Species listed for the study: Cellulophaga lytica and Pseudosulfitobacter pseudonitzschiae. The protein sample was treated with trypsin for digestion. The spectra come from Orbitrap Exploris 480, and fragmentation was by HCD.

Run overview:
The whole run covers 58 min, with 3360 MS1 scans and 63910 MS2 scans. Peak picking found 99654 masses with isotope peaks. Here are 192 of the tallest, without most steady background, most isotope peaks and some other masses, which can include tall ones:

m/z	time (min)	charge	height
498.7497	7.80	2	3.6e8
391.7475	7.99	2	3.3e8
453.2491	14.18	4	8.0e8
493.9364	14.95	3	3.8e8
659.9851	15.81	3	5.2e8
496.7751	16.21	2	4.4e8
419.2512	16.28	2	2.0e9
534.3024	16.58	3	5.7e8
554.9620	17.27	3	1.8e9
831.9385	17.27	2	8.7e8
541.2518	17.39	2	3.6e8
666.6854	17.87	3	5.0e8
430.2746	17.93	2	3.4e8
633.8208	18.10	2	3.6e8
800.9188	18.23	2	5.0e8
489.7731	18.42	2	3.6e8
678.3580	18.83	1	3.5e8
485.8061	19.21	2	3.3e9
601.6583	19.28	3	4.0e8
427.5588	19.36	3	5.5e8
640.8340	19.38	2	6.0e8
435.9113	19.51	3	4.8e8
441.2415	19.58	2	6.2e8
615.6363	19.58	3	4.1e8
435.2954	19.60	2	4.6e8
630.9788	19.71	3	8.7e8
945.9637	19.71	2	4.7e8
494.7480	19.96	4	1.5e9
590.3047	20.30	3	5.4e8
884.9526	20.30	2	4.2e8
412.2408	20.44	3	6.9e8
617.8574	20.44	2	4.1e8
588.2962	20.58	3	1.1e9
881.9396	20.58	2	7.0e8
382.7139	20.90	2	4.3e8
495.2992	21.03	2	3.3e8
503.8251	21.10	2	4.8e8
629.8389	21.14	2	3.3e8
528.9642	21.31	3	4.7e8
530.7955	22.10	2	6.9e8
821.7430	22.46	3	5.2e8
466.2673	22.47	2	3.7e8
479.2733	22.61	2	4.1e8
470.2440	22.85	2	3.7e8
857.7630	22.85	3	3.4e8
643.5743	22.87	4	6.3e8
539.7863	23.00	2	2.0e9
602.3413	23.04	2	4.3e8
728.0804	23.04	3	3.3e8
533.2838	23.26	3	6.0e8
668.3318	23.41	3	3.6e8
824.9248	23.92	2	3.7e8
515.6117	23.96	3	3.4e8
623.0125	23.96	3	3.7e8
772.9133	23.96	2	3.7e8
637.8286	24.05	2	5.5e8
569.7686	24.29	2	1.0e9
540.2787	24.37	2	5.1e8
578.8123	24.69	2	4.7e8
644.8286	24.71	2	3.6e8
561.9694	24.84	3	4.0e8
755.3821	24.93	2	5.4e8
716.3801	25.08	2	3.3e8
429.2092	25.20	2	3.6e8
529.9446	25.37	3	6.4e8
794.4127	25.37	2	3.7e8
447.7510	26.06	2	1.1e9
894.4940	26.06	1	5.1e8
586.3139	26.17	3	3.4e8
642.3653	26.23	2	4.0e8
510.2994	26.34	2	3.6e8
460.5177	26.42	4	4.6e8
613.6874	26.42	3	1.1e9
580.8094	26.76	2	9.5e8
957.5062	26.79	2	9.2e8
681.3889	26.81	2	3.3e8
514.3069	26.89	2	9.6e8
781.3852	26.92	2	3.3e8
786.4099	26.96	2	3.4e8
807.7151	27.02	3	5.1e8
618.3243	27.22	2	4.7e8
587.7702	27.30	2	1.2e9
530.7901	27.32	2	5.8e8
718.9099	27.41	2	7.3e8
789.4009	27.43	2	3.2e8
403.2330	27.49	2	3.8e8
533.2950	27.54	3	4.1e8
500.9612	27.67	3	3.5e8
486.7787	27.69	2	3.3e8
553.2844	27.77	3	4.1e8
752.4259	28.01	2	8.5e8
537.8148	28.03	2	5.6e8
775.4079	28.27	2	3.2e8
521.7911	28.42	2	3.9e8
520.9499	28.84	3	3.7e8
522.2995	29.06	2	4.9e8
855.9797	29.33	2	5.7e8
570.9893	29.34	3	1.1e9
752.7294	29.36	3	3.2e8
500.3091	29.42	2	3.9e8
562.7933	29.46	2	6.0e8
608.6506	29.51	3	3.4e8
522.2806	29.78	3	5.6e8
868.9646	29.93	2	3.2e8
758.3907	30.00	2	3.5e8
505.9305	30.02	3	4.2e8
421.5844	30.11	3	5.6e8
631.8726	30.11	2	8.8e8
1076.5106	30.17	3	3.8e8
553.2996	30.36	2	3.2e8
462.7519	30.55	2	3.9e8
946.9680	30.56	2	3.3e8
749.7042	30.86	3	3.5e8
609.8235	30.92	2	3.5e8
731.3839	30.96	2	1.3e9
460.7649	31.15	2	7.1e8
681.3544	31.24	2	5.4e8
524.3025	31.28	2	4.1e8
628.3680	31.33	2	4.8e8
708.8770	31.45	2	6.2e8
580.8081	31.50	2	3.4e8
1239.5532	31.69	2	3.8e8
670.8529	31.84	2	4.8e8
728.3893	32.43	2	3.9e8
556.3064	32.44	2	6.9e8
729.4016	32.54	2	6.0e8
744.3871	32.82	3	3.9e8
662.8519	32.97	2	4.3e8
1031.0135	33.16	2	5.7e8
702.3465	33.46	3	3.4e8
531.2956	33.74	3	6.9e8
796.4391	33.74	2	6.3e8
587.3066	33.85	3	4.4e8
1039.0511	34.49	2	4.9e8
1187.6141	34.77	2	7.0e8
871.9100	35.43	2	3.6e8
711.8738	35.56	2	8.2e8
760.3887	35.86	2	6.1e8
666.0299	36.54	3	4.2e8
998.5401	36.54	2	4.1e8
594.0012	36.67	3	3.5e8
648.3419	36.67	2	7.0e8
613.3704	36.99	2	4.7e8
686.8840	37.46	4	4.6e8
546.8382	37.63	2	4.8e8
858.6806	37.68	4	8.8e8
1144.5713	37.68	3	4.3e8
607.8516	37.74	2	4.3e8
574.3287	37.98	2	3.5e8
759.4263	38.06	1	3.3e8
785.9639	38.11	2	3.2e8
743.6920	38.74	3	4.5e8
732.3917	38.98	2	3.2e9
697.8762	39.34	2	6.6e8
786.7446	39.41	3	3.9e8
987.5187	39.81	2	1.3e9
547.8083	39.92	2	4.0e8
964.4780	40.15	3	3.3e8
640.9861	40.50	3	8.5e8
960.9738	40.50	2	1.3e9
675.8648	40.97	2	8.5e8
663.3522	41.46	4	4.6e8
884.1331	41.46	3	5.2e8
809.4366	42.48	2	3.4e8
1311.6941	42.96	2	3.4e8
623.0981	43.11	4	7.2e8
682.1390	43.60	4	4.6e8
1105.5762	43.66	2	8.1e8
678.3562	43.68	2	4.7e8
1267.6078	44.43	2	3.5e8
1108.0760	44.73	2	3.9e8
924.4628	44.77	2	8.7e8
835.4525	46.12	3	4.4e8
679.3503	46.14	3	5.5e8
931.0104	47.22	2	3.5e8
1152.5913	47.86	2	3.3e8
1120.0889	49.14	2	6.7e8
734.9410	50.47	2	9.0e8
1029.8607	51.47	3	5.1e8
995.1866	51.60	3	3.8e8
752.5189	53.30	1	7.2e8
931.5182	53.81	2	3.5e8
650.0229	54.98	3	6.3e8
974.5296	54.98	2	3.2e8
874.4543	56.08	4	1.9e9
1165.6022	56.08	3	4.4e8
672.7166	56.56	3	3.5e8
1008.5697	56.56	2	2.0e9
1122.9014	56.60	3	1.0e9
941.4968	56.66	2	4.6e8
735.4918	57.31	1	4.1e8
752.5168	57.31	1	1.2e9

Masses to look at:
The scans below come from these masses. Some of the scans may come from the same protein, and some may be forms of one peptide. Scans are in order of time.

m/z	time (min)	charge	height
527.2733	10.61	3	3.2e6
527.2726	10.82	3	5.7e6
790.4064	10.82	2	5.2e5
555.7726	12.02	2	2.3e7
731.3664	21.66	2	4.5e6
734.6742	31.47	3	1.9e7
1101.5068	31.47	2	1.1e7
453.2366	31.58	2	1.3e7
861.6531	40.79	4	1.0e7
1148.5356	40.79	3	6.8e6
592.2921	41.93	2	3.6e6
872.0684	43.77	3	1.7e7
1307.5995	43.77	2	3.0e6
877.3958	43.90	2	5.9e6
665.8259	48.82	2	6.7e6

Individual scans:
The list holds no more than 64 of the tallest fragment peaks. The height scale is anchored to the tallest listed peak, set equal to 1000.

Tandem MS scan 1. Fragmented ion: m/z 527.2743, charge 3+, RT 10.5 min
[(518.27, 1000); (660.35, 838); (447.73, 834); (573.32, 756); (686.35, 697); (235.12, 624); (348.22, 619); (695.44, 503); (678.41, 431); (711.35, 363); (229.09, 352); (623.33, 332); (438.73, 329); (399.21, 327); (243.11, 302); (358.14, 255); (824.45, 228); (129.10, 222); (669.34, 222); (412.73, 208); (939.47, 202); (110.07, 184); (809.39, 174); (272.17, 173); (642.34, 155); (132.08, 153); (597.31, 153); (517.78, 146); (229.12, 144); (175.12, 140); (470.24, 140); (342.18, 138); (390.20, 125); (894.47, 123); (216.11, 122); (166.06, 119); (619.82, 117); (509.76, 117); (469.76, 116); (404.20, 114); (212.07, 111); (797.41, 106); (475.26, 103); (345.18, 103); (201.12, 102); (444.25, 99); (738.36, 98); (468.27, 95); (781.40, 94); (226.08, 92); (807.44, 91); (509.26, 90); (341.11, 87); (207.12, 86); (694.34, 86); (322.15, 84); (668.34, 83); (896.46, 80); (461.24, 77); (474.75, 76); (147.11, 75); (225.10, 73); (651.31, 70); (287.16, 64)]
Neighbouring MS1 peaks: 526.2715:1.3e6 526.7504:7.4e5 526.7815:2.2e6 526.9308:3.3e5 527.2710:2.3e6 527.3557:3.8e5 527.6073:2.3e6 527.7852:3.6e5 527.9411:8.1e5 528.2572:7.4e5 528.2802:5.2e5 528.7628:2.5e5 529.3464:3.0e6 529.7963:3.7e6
Fragment assignments:
  175.12 y_1
  573.32 y_5
  287.16 y_5(2+)
  660.35 y_6
  797.41 y_7
  399.21 y_7(2+)
  894.47 y_8
  447.73 y_8(2+)
  619.82 y_11(2+)
  243.11 b_2
  342.18 b_3
  686.35 b_6
  642.34 y_6-H2O
  390.20 y_7-H2O(2+)
  438.73 y_8-H2O(2+)
  225.10 b_2-H2O
  226.08 b_2-NH3
  668.34 b_6-H2O
  694.34 b_13-H2O(2+)
  322.15 int. PHS
  345.18 int. KTD
  444.25 int. VKTD
  110.07 H immonium
Possible sequences:
- NQVKTDPHSPGMIR [almost certain]

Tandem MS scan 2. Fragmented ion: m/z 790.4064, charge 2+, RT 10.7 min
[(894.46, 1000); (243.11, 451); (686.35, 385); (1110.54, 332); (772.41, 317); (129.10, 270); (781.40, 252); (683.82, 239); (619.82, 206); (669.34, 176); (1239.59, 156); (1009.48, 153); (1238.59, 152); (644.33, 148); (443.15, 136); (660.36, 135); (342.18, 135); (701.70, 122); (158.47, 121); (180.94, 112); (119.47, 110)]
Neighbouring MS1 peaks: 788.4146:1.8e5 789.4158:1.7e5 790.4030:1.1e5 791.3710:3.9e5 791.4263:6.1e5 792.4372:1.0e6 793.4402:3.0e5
The same neutral mass as scan 1, at another charge and at about the same time. Recurring here: scan 1's b_2, b_3, b_6, y_6, y_8 and y_11(2+).
Fragment assignments:
  660.36 y_6
  894.46 y_8
  1009.48 y_9
  1110.54 y_10
  619.82 y_11(2+)
  243.11 b_2
  342.18 b_3
  686.35 b_6
  781.40 precursor-H2O(2+)
Possible sequences:
- NQVKTDPHSPGMIR [highly likely]

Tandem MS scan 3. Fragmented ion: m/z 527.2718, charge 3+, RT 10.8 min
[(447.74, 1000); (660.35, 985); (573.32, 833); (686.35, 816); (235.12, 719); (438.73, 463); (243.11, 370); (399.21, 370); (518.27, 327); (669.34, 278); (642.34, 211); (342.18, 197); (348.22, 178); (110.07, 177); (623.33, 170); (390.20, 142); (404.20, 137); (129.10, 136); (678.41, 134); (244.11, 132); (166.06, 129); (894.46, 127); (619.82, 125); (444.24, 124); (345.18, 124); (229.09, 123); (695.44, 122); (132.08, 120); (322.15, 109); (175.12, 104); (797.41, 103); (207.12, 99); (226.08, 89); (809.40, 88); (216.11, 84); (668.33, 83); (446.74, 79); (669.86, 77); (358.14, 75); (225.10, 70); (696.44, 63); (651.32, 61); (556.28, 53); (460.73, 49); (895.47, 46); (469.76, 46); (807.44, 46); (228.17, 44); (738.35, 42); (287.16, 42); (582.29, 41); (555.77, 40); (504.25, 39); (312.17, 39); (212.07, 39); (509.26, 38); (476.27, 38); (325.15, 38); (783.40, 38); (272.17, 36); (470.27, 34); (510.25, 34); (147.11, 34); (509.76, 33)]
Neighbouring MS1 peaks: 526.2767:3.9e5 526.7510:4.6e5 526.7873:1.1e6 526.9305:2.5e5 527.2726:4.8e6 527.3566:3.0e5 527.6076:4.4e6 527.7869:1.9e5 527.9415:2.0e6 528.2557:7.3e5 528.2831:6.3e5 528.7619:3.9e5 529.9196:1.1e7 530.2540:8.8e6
The same neutral mass as scan 2, at another charge and at about the same time. Recurring here: that scan's b_2, b_3, b_6, y_6, y_8 and y_11(2+).
Fragment assignments:
  175.12 y_1
  476.27 y_4
  573.32 y_5
  287.16 y_5(2+)
  660.35 y_6
  797.41 y_7
  399.21 y_7(2+)
  894.46 y_8
  447.74 y_8(2+)
  555.77 y_10(2+)
  619.82 y_11(2+)
  243.11 b_2
  342.18 b_3
  470.27 b_4
  686.35 b_6
  783.40 b_7
  460.73 b_8(2+)
  504.25 b_9(2+)
  642.34 y_6-H2O
  390.20 y_7-H2O(2+)
  438.73 y_8-H2O(2+)
  225.10 b_2-H2O
  226.08 b_2-NH3
  325.15 b_3-NH3
  668.33 b_6-H2O
  207.12 int. PH-CO
  228.17 int. VK
  235.12 int. PH
  322.15 int. PHS
  345.18 int. KTD
  444.24 int. VKTD
  110.07 H immonium
Possible sequences:
- NQVKTDPHSPGMIR [almost certain]

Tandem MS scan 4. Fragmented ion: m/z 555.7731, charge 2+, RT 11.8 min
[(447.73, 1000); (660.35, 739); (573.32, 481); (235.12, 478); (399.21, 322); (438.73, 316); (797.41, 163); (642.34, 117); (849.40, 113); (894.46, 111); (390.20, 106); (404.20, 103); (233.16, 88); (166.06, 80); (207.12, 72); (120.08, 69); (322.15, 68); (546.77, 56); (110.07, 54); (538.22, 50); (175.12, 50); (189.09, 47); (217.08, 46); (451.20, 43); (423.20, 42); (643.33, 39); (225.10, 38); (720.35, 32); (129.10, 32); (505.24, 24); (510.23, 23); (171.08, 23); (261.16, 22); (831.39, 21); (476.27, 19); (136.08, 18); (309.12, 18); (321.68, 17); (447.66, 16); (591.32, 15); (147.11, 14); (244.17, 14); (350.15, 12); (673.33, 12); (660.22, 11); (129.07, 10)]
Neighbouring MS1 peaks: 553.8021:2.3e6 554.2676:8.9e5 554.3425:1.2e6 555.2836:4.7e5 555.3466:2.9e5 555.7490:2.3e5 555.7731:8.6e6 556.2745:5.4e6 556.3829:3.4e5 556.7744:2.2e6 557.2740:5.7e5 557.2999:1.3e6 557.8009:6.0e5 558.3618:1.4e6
Compared with scan 3, the neutral mass is about 469.26 Da lighter. The peaks in common include that scan's y_1, y_4, y_5, y_6, y_7, y_7(2+), y_8 and y_8(2+). Moved by the same mass: scan 3's b_6 to 217.08 (b_2 here).
Fragment assignments:
  175.12 y_1
  476.27 y_4
  573.32 y_5
  660.35 y_6
  797.41 y_7
  399.21 y_7(2+)
  894.46 y_8
  447.73 y_8(2+)
  505.24 y_9(2+)
  217.08 b_2
  451.20 b_4
  538.22 b_5
  642.34 y_6-H2O
  321.68 y_6-H2O(2+)
  390.20 y_7-H2O(2+)
  438.73 y_8-H2O(2+)
  189.09 a_2
  423.20 a_4
  510.23 a_5
  546.77 precursor-H2O(2+)
  207.12 int. PH-CO
  225.10 int. HS
  235.12 int. PH
  322.15 int. PHS
  350.15 int. DPH
  110.07 H immonium
Possible sequences:
- TDPHSPGMIR [almost certain]

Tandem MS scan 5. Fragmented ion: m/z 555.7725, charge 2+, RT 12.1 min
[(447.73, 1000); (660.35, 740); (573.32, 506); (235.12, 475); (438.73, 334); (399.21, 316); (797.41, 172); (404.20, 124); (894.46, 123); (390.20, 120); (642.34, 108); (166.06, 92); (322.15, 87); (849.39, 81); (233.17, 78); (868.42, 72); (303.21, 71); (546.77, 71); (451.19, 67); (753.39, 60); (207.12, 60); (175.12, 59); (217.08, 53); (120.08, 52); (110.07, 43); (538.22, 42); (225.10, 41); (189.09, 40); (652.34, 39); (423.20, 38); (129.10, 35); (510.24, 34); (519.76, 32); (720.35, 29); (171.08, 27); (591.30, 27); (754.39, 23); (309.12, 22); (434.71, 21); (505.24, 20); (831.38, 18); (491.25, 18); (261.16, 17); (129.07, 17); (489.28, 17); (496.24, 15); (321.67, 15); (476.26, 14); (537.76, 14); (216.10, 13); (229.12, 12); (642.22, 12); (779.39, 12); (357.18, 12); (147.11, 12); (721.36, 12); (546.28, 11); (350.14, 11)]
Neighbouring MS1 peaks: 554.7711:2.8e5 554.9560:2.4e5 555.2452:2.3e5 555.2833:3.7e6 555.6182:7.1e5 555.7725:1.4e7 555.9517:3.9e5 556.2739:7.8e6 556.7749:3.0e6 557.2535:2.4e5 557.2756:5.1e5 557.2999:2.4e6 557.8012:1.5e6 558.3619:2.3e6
Same precursor as scan 4 and at about the same time. The peaks in common include scan 4's y_4, y_5, y_6, y_7, y_7(2+), y_8, y_8(2+) and y_9(2+).
Fragment assignments:
  175.12 y_1
  476.26 y_4
  573.32 y_5
  660.35 y_6
  797.41 y_7
  399.21 y_7(2+)
  894.46 y_8
  447.73 y_8(2+)
  505.24 y_9(2+)
  217.08 b_2
  451.19 b_4
  538.22 b_5
  642.34 y_6-H2O
  321.67 y_6-H2O(2+)
  779.39 y_7-H2O
  390.20 y_7-H2O(2+)
  438.73 y_8-H2O(2+)
  496.24 y_9-H2O(2+)
  189.09 a_2
  423.20 a_4
  546.77 precursor-H2O(2+)
  207.12 int. PH-CO
  225.10 int. HS
  235.12 int. PH
  322.15 int. PHS
  350.14 int. DPH
  110.07 H immonium
Possible sequences:
- TDPHSPGMIR [almost certain]
Likely also present: AGIDTYADKR, charge 2, m/z 555.28; its peaks: b_2 129.07, y_2 303.21, b_4 357.18, y_4 489.28, y_5 652.34, y_6 753.39, y_7 868.42

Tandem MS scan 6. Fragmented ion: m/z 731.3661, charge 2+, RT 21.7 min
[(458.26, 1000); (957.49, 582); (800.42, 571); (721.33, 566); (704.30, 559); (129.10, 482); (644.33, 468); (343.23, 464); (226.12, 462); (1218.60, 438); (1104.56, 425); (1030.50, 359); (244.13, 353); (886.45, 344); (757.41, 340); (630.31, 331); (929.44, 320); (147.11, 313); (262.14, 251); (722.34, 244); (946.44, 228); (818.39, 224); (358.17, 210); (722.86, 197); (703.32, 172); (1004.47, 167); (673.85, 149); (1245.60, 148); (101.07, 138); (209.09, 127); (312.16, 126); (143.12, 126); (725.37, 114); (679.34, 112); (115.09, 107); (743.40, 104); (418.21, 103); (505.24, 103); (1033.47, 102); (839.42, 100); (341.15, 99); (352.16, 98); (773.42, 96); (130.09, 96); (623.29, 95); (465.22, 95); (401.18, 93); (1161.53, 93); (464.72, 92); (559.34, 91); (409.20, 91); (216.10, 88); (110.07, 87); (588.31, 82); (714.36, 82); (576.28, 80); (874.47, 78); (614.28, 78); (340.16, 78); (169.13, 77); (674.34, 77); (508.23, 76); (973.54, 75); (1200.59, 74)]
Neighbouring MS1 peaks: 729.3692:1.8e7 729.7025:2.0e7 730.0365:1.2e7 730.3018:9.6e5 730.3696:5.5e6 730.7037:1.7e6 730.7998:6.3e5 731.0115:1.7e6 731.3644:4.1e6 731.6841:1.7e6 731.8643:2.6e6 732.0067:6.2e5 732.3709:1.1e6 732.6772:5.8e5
Fragment assignments:
  147.11 y_1
  262.14 y_2
  458.26 y_4
  644.33 y_6
  757.41 y_7
  886.45 y_8
  957.49 y_9
  1104.56 y_10
  1218.60 y_11
  673.85 y_12(2+)
  244.13 b_2
  358.17 b_3
  505.24 b_4
  576.28 b_5
  1004.47 b_9
  1200.59 b_11
  129.10 y_1-H2O
  130.09 y_1-NH3
  226.12 b_2-H2O
  340.16 b_3-H2O
  341.15 b_3-NH3
  722.86 precursor-NH3(2+)
  312.16 int. PVD
Possible sequences:
- DKNFAEIGEPVDK [almost certain]

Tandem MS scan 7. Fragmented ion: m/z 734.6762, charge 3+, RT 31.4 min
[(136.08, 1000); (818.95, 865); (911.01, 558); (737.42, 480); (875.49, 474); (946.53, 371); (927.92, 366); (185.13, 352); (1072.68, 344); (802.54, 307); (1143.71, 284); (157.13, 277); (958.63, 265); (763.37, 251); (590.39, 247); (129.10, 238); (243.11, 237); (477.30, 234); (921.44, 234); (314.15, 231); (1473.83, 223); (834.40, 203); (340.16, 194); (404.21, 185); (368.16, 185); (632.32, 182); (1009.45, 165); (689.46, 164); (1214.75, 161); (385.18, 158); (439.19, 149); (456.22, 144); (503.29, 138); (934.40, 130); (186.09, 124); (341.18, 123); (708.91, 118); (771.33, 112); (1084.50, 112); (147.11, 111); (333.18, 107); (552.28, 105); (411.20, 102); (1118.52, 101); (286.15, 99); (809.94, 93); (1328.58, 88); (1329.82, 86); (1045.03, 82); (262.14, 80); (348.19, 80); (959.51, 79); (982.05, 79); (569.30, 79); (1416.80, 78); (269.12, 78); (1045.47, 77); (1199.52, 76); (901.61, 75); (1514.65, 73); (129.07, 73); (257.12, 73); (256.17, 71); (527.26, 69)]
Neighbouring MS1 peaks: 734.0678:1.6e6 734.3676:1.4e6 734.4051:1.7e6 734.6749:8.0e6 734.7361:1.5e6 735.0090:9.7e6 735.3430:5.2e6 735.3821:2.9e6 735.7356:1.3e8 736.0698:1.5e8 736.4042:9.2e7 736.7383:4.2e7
Fragment assignments:
  147.11 y_1
  262.14 y_2
  333.18 y_3
  404.21 y_4
  503.29 y_5
  632.32 y_6
  763.37 y_7
  834.40 y_8
  921.44 y_9
  1084.50 y_10
  1199.52 y_11
  1328.58 y_12
  1514.65 y_13
  927.92 y_16(2+)
  1009.45 y_17(2+)
  185.13 b_2
  348.19 b_3
  1118.52 b_9
  129.10 y_1-H2O
  157.13 a_2
  341.18 int. PDK
  527.26 int. PDKW
  771.33 int. PDKWED
  136.08 Y immonium
Possible sequences:
- IAYPDKWEDYSAMEVAADK [almost certain]

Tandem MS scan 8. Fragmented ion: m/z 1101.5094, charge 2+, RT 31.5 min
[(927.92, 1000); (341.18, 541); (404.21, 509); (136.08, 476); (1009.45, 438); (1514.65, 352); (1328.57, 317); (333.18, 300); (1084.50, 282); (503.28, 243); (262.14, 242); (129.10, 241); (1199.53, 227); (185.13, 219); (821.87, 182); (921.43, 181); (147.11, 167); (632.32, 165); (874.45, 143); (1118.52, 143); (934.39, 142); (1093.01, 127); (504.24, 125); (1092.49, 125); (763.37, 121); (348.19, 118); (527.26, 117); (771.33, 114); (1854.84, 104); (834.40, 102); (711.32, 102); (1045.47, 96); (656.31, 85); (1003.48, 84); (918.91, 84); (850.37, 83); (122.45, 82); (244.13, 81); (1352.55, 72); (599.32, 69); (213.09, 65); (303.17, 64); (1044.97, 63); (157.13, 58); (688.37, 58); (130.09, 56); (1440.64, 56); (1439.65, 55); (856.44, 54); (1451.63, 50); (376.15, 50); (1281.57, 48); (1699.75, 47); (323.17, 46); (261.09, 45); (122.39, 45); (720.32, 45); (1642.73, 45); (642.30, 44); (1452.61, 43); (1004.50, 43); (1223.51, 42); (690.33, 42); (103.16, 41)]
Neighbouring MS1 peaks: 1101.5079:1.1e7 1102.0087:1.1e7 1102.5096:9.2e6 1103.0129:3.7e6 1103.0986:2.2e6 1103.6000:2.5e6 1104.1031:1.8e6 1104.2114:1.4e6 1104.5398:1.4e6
The same neutral mass as scan 7, at another charge and at about the same time. Recurring here: that scan's y_8, y_9, y_10, y_11, y_12, y_13, y_16(2+) and y_17(2+).
Fragment assignments:
  147.11 y_1
  262.14 y_2
  333.18 y_3
  404.21 y_4
  503.28 y_5
  632.32 y_6
  763.37 y_7
  834.40 y_8
  921.43 y_9
  1084.50 y_10
  1199.53 y_11
  1328.57 y_12
  1514.65 y_13
  1642.73 y_14
  821.87 y_14(2+)
  1854.84 y_16
  927.92 y_16(2+)
  1009.45 y_17(2+)
  1044.97 y_18(2+)
  185.13 b_2
  348.19 b_3
  688.37 b_6
  874.45 b_7
  1003.48 b_8
  1118.52 b_9
  1281.57 b_10
  1439.65 b_12
  720.32 b_12(2+)
  850.37 b_14(2+)
  129.10 y_1-H2O
  130.09 y_1-NH3
  244.13 y_2-H2O
  918.91 y_16-H2O(2+)
  856.44 b_7-H2O
  711.32 b_12-H2O(2+)
  157.13 a_2
  1092.49 precursor-H2O(2+)
  213.09 int. PD
  261.09 int. ME
  341.18 int. PDK
  376.15 int. YPD
  527.26 int. PDKW
  656.31 int. PDKWE
  771.33 int. PDKWED
  136.08 Y immonium
  1045.47 y_18(2+) 13C
Possible sequences:
- IAYPDKWEDYSAMEVAADK [almost certain]

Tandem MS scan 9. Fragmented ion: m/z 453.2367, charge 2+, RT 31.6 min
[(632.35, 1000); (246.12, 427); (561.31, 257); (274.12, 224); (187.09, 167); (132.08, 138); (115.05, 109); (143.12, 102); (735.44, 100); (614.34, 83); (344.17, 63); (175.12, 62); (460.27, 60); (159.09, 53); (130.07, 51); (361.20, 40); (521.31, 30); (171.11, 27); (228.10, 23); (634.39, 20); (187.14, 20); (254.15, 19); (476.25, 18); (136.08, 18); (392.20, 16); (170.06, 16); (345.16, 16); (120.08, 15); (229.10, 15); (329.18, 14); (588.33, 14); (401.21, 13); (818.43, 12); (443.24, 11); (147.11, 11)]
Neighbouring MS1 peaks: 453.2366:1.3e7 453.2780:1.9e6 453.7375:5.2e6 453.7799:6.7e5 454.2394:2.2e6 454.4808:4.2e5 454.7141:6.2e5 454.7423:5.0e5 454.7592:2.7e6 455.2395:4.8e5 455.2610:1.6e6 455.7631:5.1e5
Fragment assignments:
  175.12 y_1
  361.20 y_2
  460.27 y_3
  561.31 y_4
  632.35 y_5
  818.43 y_6
  274.12 b_2
  345.16 b_3
  344.17 y_2-NH3
  443.24 y_3-NH3
  614.34 y_5-H2O
  401.21 y_6-NH3(2+)
  246.12 a_2
  159.09 W immonium
Possible sequences:
- SWATVWR [almost certain]

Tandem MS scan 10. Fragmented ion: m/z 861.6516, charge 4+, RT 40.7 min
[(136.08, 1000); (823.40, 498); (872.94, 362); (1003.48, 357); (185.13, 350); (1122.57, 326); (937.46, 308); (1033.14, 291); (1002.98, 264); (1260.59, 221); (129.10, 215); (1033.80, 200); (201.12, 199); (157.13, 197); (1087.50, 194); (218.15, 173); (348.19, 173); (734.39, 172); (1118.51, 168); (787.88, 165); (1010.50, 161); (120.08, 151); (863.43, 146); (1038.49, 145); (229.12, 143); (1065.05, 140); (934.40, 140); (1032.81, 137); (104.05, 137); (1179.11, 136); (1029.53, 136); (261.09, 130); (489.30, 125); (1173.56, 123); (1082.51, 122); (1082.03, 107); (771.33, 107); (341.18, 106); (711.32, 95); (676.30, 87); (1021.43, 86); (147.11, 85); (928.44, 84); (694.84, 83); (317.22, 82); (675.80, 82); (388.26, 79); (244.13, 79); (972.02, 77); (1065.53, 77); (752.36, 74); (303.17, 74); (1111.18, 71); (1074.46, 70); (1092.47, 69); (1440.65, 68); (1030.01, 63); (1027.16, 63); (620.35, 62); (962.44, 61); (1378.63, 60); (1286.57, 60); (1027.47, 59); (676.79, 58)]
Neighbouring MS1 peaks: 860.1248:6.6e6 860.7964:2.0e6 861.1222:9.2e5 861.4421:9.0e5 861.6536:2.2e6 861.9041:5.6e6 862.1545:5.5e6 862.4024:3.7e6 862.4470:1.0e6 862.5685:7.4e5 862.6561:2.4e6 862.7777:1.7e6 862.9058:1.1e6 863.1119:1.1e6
Relative to scan 7, the neutral mass is about 1241.57 Da heavier. Shared peaks include that scan's b_2, b_3, b_9 and y_1.
Fragment assignments:
  147.11 y_1
  218.15 y_2
  317.22 y_3
  388.26 y_4
  489.30 y_5
  620.35 y_6
  734.39 y_7
  863.43 y_8
  1010.50 y_9
  1173.56 y_10
  1260.59 y_11
  694.84 y_12(2+)
  752.36 y_13(2+)
  787.88 y_14(2+)
  823.40 y_15(2+)
  872.94 y_16(2+)
  937.46 y_17(2+)
  1002.98 y_18(2+)
  1038.49 y_19(2+)
  1378.63 y_24(2+)
  1032.81 y_27(3+)
  185.13 b_2
  348.19 b_3
  1003.48 b_8
  1118.51 b_9
  129.10 y_1-H2O
  201.12 y_2-NH3
  928.44 y_17-H2O(2+)
  675.80 b_11-H2O(2+)
  676.30 b_11-NH3(2+)
  711.32 b_12-H2O(2+)
  962.44 b_17-NH3(2+)
  157.13 a_2
  229.12 int. EV
  244.13 int. DK
  261.09 int. ME
  341.18 int. PDK
  771.33 int. PDKWED
  104.05 M immonium
  120.08 F immonium
  136.08 Y immonium
  1033.14 y_27(3+) 13C
Possible sequences:
- IAYPDKWEDYSAMEVAADKSYFENMTAVAK [almost certain]

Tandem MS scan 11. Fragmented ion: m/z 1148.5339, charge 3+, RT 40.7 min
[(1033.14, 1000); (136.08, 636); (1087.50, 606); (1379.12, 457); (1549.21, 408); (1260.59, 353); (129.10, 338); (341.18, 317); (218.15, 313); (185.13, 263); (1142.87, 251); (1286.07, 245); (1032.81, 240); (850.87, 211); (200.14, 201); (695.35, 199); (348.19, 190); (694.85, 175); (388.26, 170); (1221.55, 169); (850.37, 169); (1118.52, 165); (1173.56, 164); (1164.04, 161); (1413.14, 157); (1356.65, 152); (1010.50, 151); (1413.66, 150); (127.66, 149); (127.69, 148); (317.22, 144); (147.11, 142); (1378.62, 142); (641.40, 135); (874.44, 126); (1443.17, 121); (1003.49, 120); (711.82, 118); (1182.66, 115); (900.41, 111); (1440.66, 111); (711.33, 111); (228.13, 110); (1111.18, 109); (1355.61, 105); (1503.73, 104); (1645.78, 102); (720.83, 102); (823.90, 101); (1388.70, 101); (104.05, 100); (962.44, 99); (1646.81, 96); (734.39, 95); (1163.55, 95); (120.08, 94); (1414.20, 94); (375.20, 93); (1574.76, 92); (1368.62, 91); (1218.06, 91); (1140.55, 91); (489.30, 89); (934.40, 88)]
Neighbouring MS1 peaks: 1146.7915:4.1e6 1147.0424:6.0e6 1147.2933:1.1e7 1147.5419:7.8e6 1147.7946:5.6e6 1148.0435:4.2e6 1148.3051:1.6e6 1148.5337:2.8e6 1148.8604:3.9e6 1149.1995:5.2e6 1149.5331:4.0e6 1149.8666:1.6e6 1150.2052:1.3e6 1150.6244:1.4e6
Same neutral mass as scan 10, in a different charge state and at about the same time. Shared peaks include that scan's y_5, y_7, y_9, y_10, y_11, y_12(2+), y_24(2+) and y_27(3+).
Fragment assignments:
  147.11 y_1
  218.15 y_2
  317.22 y_3
  388.26 y_4
  489.30 y_5
  734.39 y_7
  1010.50 y_9
  1173.56 y_10
  1260.59 y_11
  1388.70 y_12
  694.85 y_12(2+)
  1503.73 y_13
  1574.76 y_14
  1645.78 y_15
  1163.55 y_21(2+)
  1378.62 y_24(2+)
  1032.81 y_27(3+)
  185.13 b_2
  348.19 b_3
  874.44 b_7
  1003.49 b_8
  1118.52 b_9
  1368.62 b_11
  850.37 b_14(2+)
  1355.61 b_23(2+)
  129.10 y_1-H2O
  200.14 y_2-H2O
  711.33 b_12-H2O(2+)
  711.82 b_12-NH3(2+)
  962.44 b_17-NH3(2+)
  1142.87 precursor-NH3(3+)
  341.18 int. PDK
  104.05 M immonium
  120.08 F immonium
  136.08 Y immonium
  695.35 y_12(2+) 13C
  850.87 b_14(2+) 13C
  1164.04 y_21(2+) 13C
Possible sequences:
- IAYPDKWEDYSAMEVAADKSYFENMTAVAK [almost certain]

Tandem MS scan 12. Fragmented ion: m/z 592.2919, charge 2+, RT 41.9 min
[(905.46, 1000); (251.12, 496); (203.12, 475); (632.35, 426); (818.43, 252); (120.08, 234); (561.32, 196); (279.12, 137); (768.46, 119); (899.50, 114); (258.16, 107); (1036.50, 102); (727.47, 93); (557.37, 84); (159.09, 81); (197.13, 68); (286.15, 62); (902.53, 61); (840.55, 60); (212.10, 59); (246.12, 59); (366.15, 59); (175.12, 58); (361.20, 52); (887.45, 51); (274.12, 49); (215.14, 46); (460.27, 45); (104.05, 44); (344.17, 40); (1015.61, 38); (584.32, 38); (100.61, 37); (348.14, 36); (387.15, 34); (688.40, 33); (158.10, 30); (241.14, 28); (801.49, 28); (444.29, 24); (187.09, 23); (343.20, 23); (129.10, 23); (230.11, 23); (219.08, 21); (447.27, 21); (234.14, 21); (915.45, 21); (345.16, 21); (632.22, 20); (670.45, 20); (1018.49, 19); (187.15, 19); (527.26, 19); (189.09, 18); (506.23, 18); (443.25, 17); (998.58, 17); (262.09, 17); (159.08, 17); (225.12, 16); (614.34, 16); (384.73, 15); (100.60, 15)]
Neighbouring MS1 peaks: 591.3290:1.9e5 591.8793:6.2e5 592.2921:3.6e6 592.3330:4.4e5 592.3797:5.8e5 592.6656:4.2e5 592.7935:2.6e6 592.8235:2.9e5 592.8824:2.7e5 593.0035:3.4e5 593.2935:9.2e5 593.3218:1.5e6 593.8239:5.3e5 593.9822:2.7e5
Compared with scan 9, the neutral mass is about 278.11 Da heavier. Shared peaks include scan 9's y_1, y_2, y_3, y_4, y_5 and y_6.
Fragment assignments:
  175.12 y_1
  361.20 y_2
  460.27 y_3
  561.32 y_4
  632.35 y_5
  818.43 y_6
  905.46 y_7
  1036.50 y_8
  279.12 b_2
  366.15 b_3
  344.17 y_2-NH3
  443.25 y_3-NH3
  614.34 y_5-H2O
  887.45 y_7-H2O
  1018.49 y_8-H2O
  348.14 b_3-H2O
  251.12 a_2
  219.08 int. MS
  246.12 int. SW-CO
  258.16 int. VW-CO
  274.12 int. SW
  286.15 int. VW
  345.16 int. SWA
  104.05 M immonium
  120.08 F immonium
  159.09 W immonium
Possible sequences:
- FMSWATVWR [almost certain]

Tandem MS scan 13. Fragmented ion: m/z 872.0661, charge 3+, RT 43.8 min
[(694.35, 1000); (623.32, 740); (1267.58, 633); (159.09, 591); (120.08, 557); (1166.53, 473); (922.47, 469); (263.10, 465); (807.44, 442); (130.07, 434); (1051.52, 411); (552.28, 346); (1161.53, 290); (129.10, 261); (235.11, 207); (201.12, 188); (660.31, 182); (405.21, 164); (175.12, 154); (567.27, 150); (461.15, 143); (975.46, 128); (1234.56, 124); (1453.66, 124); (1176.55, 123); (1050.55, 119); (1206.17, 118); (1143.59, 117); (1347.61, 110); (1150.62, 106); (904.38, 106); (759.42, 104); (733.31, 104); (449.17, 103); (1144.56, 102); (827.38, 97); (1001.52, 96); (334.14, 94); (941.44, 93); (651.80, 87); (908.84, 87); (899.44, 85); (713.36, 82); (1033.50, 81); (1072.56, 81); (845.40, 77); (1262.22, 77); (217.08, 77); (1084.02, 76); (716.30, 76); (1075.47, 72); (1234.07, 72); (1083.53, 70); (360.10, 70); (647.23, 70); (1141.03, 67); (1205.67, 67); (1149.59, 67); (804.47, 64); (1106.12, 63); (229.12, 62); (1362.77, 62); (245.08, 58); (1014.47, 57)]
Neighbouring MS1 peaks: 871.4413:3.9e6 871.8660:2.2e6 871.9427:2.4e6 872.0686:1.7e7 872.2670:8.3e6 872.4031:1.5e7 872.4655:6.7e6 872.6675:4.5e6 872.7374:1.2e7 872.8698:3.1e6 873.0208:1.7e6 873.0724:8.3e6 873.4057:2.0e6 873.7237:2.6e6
Fragment assignments:
  175.12 y_1
  405.21 y_3
  552.28 y_4
  623.32 y_5
  694.35 y_6
  807.44 y_7
  922.47 y_8
  1166.53 y_10
  1267.58 y_11
  1453.66 y_12
  941.44 y_15(2+)
  1141.03 y_19(2+)
  1176.55 y_20(2+)
  263.10 b_2
  334.14 b_3
  449.17 b_4
  733.31 b_7
  975.46 b_9
  1161.53 b_10
  1347.61 b_11
  904.38 b_15(2+)
  1033.50 y_9-H2O
  235.11 a_2
  201.12 int. DL-CO
  217.08 int. TD
  229.12 int. DL
  245.08 int. DE
  360.10 int. DED
  461.15 int. TDED
  120.08 F immonium
  159.09 W immonium
Possible sequences:
- FDADGNLKNWWTDEDLAAFTER [almost certain]

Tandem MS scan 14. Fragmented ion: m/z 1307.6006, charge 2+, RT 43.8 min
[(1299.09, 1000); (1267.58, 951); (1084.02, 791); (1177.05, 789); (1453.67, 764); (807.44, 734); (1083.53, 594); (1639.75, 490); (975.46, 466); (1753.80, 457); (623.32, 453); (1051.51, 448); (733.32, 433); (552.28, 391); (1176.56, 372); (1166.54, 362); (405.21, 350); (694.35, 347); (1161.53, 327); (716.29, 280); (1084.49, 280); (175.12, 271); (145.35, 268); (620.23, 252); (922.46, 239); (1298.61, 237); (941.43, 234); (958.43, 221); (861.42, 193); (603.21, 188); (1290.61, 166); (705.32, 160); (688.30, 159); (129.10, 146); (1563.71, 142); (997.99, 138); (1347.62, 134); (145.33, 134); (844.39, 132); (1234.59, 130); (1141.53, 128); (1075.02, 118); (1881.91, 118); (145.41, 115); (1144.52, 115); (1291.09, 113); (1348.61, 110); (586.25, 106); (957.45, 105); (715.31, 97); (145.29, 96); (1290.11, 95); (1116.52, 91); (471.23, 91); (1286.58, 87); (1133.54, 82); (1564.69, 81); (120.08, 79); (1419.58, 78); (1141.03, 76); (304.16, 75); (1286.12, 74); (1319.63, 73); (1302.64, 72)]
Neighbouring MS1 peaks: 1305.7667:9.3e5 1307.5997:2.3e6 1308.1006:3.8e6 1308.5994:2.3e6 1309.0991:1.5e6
Same neutral mass as scan 13, at another charge and at about the same time. The peaks in common include scan 13's y_7, y_8, y_10, y_11, y_12, y_15(2+), y_19(2+) and y_20(2+).
Fragment assignments:
  175.12 y_1
  304.16 y_2
  405.21 y_3
  552.28 y_4
  623.32 y_5
  694.35 y_6
  807.44 y_7
  922.46 y_8
  1051.51 y_9
  1166.54 y_10
  1267.58 y_11
  1453.67 y_12
  1639.75 y_13
  1753.80 y_14
  941.43 y_15(2+)
  997.99 y_16(2+)
  1083.53 y_18(2+)
  1141.03 y_19(2+)
  1176.56 y_20(2+)
  620.23 b_6
  733.32 b_7
  861.42 b_8
  975.46 b_9
  1161.53 b_10
  1347.62 b_11
  1563.71 b_13
  1075.02 y_18-NH3(2+)
  603.21 b_6-NH3
  715.31 b_7-H2O
  716.29 b_7-NH3
  844.39 b_8-NH3
  957.45 b_9-H2O
  958.43 b_9-NH3
  1144.52 b_10-NH3
  705.32 a_7
  1133.54 a_10
  1298.61 precursor-H2O(2+)
  1299.09 precursor-NH3(2+)
  120.08 F immonium
  1141.53 y_19(2+) 13C
  1177.05 y_20(2+) 13C
Possible sequences:
- FDADGNLKNWWTDEDLAAFTER [almost certain]

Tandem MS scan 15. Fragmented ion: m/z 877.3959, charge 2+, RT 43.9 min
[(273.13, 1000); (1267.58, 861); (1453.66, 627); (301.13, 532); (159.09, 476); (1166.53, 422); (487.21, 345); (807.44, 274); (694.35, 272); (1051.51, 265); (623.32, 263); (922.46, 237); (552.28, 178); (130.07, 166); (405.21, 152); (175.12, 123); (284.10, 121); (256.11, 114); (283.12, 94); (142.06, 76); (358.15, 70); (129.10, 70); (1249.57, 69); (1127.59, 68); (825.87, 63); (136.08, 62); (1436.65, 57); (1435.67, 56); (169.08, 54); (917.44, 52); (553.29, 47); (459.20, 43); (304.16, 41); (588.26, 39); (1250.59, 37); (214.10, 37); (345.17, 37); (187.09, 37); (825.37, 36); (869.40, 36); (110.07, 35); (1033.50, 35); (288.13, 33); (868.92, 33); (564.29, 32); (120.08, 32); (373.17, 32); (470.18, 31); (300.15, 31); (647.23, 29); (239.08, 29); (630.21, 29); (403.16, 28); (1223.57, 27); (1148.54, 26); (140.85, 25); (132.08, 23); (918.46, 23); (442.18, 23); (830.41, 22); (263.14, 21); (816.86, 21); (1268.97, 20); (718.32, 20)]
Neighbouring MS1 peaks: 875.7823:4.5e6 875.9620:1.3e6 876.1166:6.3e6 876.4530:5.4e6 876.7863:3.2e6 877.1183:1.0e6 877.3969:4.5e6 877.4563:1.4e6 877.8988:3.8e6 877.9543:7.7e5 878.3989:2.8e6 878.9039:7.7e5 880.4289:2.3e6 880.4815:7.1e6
Against scan 13, the neutral mass is about 860.40 Da lighter. Shared peaks include that scan's y_4, y_5, y_6, y_7, y_8, y_10, y_11 and y_12. Shifted by that mass: that scan's b_10 to 301.13 (b_2 here), b_11 to 487.21 (b_3 here).
Fragment assignments:
  175.12 y_1
  304.16 y_2
  405.21 y_3
  552.28 y_4
  623.32 y_5
  694.35 y_6
  807.44 y_7
  922.46 y_8
  1051.51 y_9
  1166.53 y_10
  1267.58 y_11
  1453.66 y_12
  301.13 b_2
  487.21 b_3
  588.26 b_4
  1033.50 y_9-H2O
  1249.57 y_11-H2O
  283.12 b_2-H2O
  284.10 b_2-NH3
  470.18 b_3-NH3
  273.13 a_2
  288.13 int. WT
  300.15 int. DLA
  345.17 int. WW-CO
  373.17 int. WW
  403.16 int. WTD
  120.08 F immonium
  159.09 W immonium
Possible sequences:
- NWWTDEDLAAFTER [almost certain]

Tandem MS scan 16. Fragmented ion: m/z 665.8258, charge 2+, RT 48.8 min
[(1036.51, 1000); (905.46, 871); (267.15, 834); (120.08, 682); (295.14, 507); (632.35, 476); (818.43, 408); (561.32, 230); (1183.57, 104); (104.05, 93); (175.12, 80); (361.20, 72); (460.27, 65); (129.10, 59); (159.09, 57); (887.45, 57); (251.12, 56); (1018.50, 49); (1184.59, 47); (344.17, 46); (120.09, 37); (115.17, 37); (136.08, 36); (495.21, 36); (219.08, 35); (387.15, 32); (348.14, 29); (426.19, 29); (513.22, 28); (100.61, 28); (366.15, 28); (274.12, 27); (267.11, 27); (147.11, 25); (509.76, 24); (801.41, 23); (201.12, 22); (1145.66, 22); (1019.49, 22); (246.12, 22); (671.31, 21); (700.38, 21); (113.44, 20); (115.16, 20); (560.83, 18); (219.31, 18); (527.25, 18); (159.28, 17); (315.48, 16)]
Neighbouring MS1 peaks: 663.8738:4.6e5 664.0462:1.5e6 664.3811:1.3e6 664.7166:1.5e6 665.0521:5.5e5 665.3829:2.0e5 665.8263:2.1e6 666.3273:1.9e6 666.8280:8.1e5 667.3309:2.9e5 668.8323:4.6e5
Against scan 12, this peptide measures about 147.07 Da heavier. Shared peaks include scan 12's y_1, y_2, y_3, y_4, y_5, y_6, y_7 and y_8. Shifted by that mass: that scan's b_2 to 426.19 (b_3 here), b_3 to 513.22 (b_4 here).
Fragment assignments:
  175.12 y_1
  361.20 y_2
  460.27 y_3
  561.32 y_4
  632.35 y_5
  818.43 y_6
  905.46 y_7
  1036.51 y_8
  1183.57 y_9
  295.14 b_2
  426.19 b_3
  513.22 b_4
  344.17 y_2-NH3
  801.41 y_6-NH3
  887.45 y_7-H2O
  1018.50 y_8-H2O
  1019.49 y_8-NH3
  509.76 y_8-H2O(2+)
  495.21 b_4-H2O
  267.15 a_2
  201.12 int. TV
  219.08 int. MS
  246.12 int. SW-CO
  274.12 int. SW
  348.14 int. FMS-H2O
  366.15 int. FMS
  104.05 M immonium
  120.08 F immonium
  159.09 W immonium
Possible sequences:
- FFMSWATVWR [almost certain]

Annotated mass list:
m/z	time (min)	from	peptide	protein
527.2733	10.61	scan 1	NQVKTDPHSPGMIR	Endothelin-converting enzyme 1 (F0RA58)
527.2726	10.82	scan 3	NQVKTDPHSPGMIR	Endothelin-converting enzyme 1 (F0RA58)
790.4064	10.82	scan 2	NQVKTDPHSPGMIR	Endothelin-converting enzyme 1 (F0RA58)
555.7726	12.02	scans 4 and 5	TDPHSPGMIR	Endothelin-converting enzyme 1 (F0RA58)
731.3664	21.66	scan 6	DKNFAEIGEPVDK	Endothelin-converting enzyme 1 (F0RA58)
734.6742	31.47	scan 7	IAYPDKWEDYSAMEVAADK	Endothelin-converting enzyme 1 (F0RA58)
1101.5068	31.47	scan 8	IAYPDKWEDYSAMEVAADK	Endothelin-converting enzyme 1 (F0RA58)
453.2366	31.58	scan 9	SWATVWR	Endothelin-converting enzyme 1 (F0RA58)
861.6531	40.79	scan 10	IAYPDKWEDYSAMEVAADKSYFENMTAVAK	Endothelin-converting enzyme 1 (F0RA58)
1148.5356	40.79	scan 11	IAYPDKWEDYSAMEVAADKSYFENMTAVAK	Endothelin-converting enzyme 1 (F0RA58)
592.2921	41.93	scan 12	FMSWATVWR	Endothelin-converting enzyme 1 (F0RA58)
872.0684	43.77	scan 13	FDADGNLKNWWTDEDLAAFTER	Endothelin-converting enzyme 1 (F0RA58)
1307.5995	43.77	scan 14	FDADGNLKNWWTDEDLAAFTER	Endothelin-converting enzyme 1 (F0RA58)
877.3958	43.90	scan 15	NWWTDEDLAAFTER	Endothelin-converting enzyme 1 (F0RA58)
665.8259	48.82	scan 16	FFMSWATVWR	Endothelin-converting enzyme 1 (F0RA58)

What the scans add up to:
- Scans 1, 2, 3, 4, 5, 6, 7, 8, 9, 10, 11, 12, 13, 14, 15 and 16: 10 peptides of Endothelin-converting enzyme 1 (Celly_1578, F0RA58). These scans cover residues 433-462, 466-478, 543-564, 628-637 and 647-660 of its 694 residues.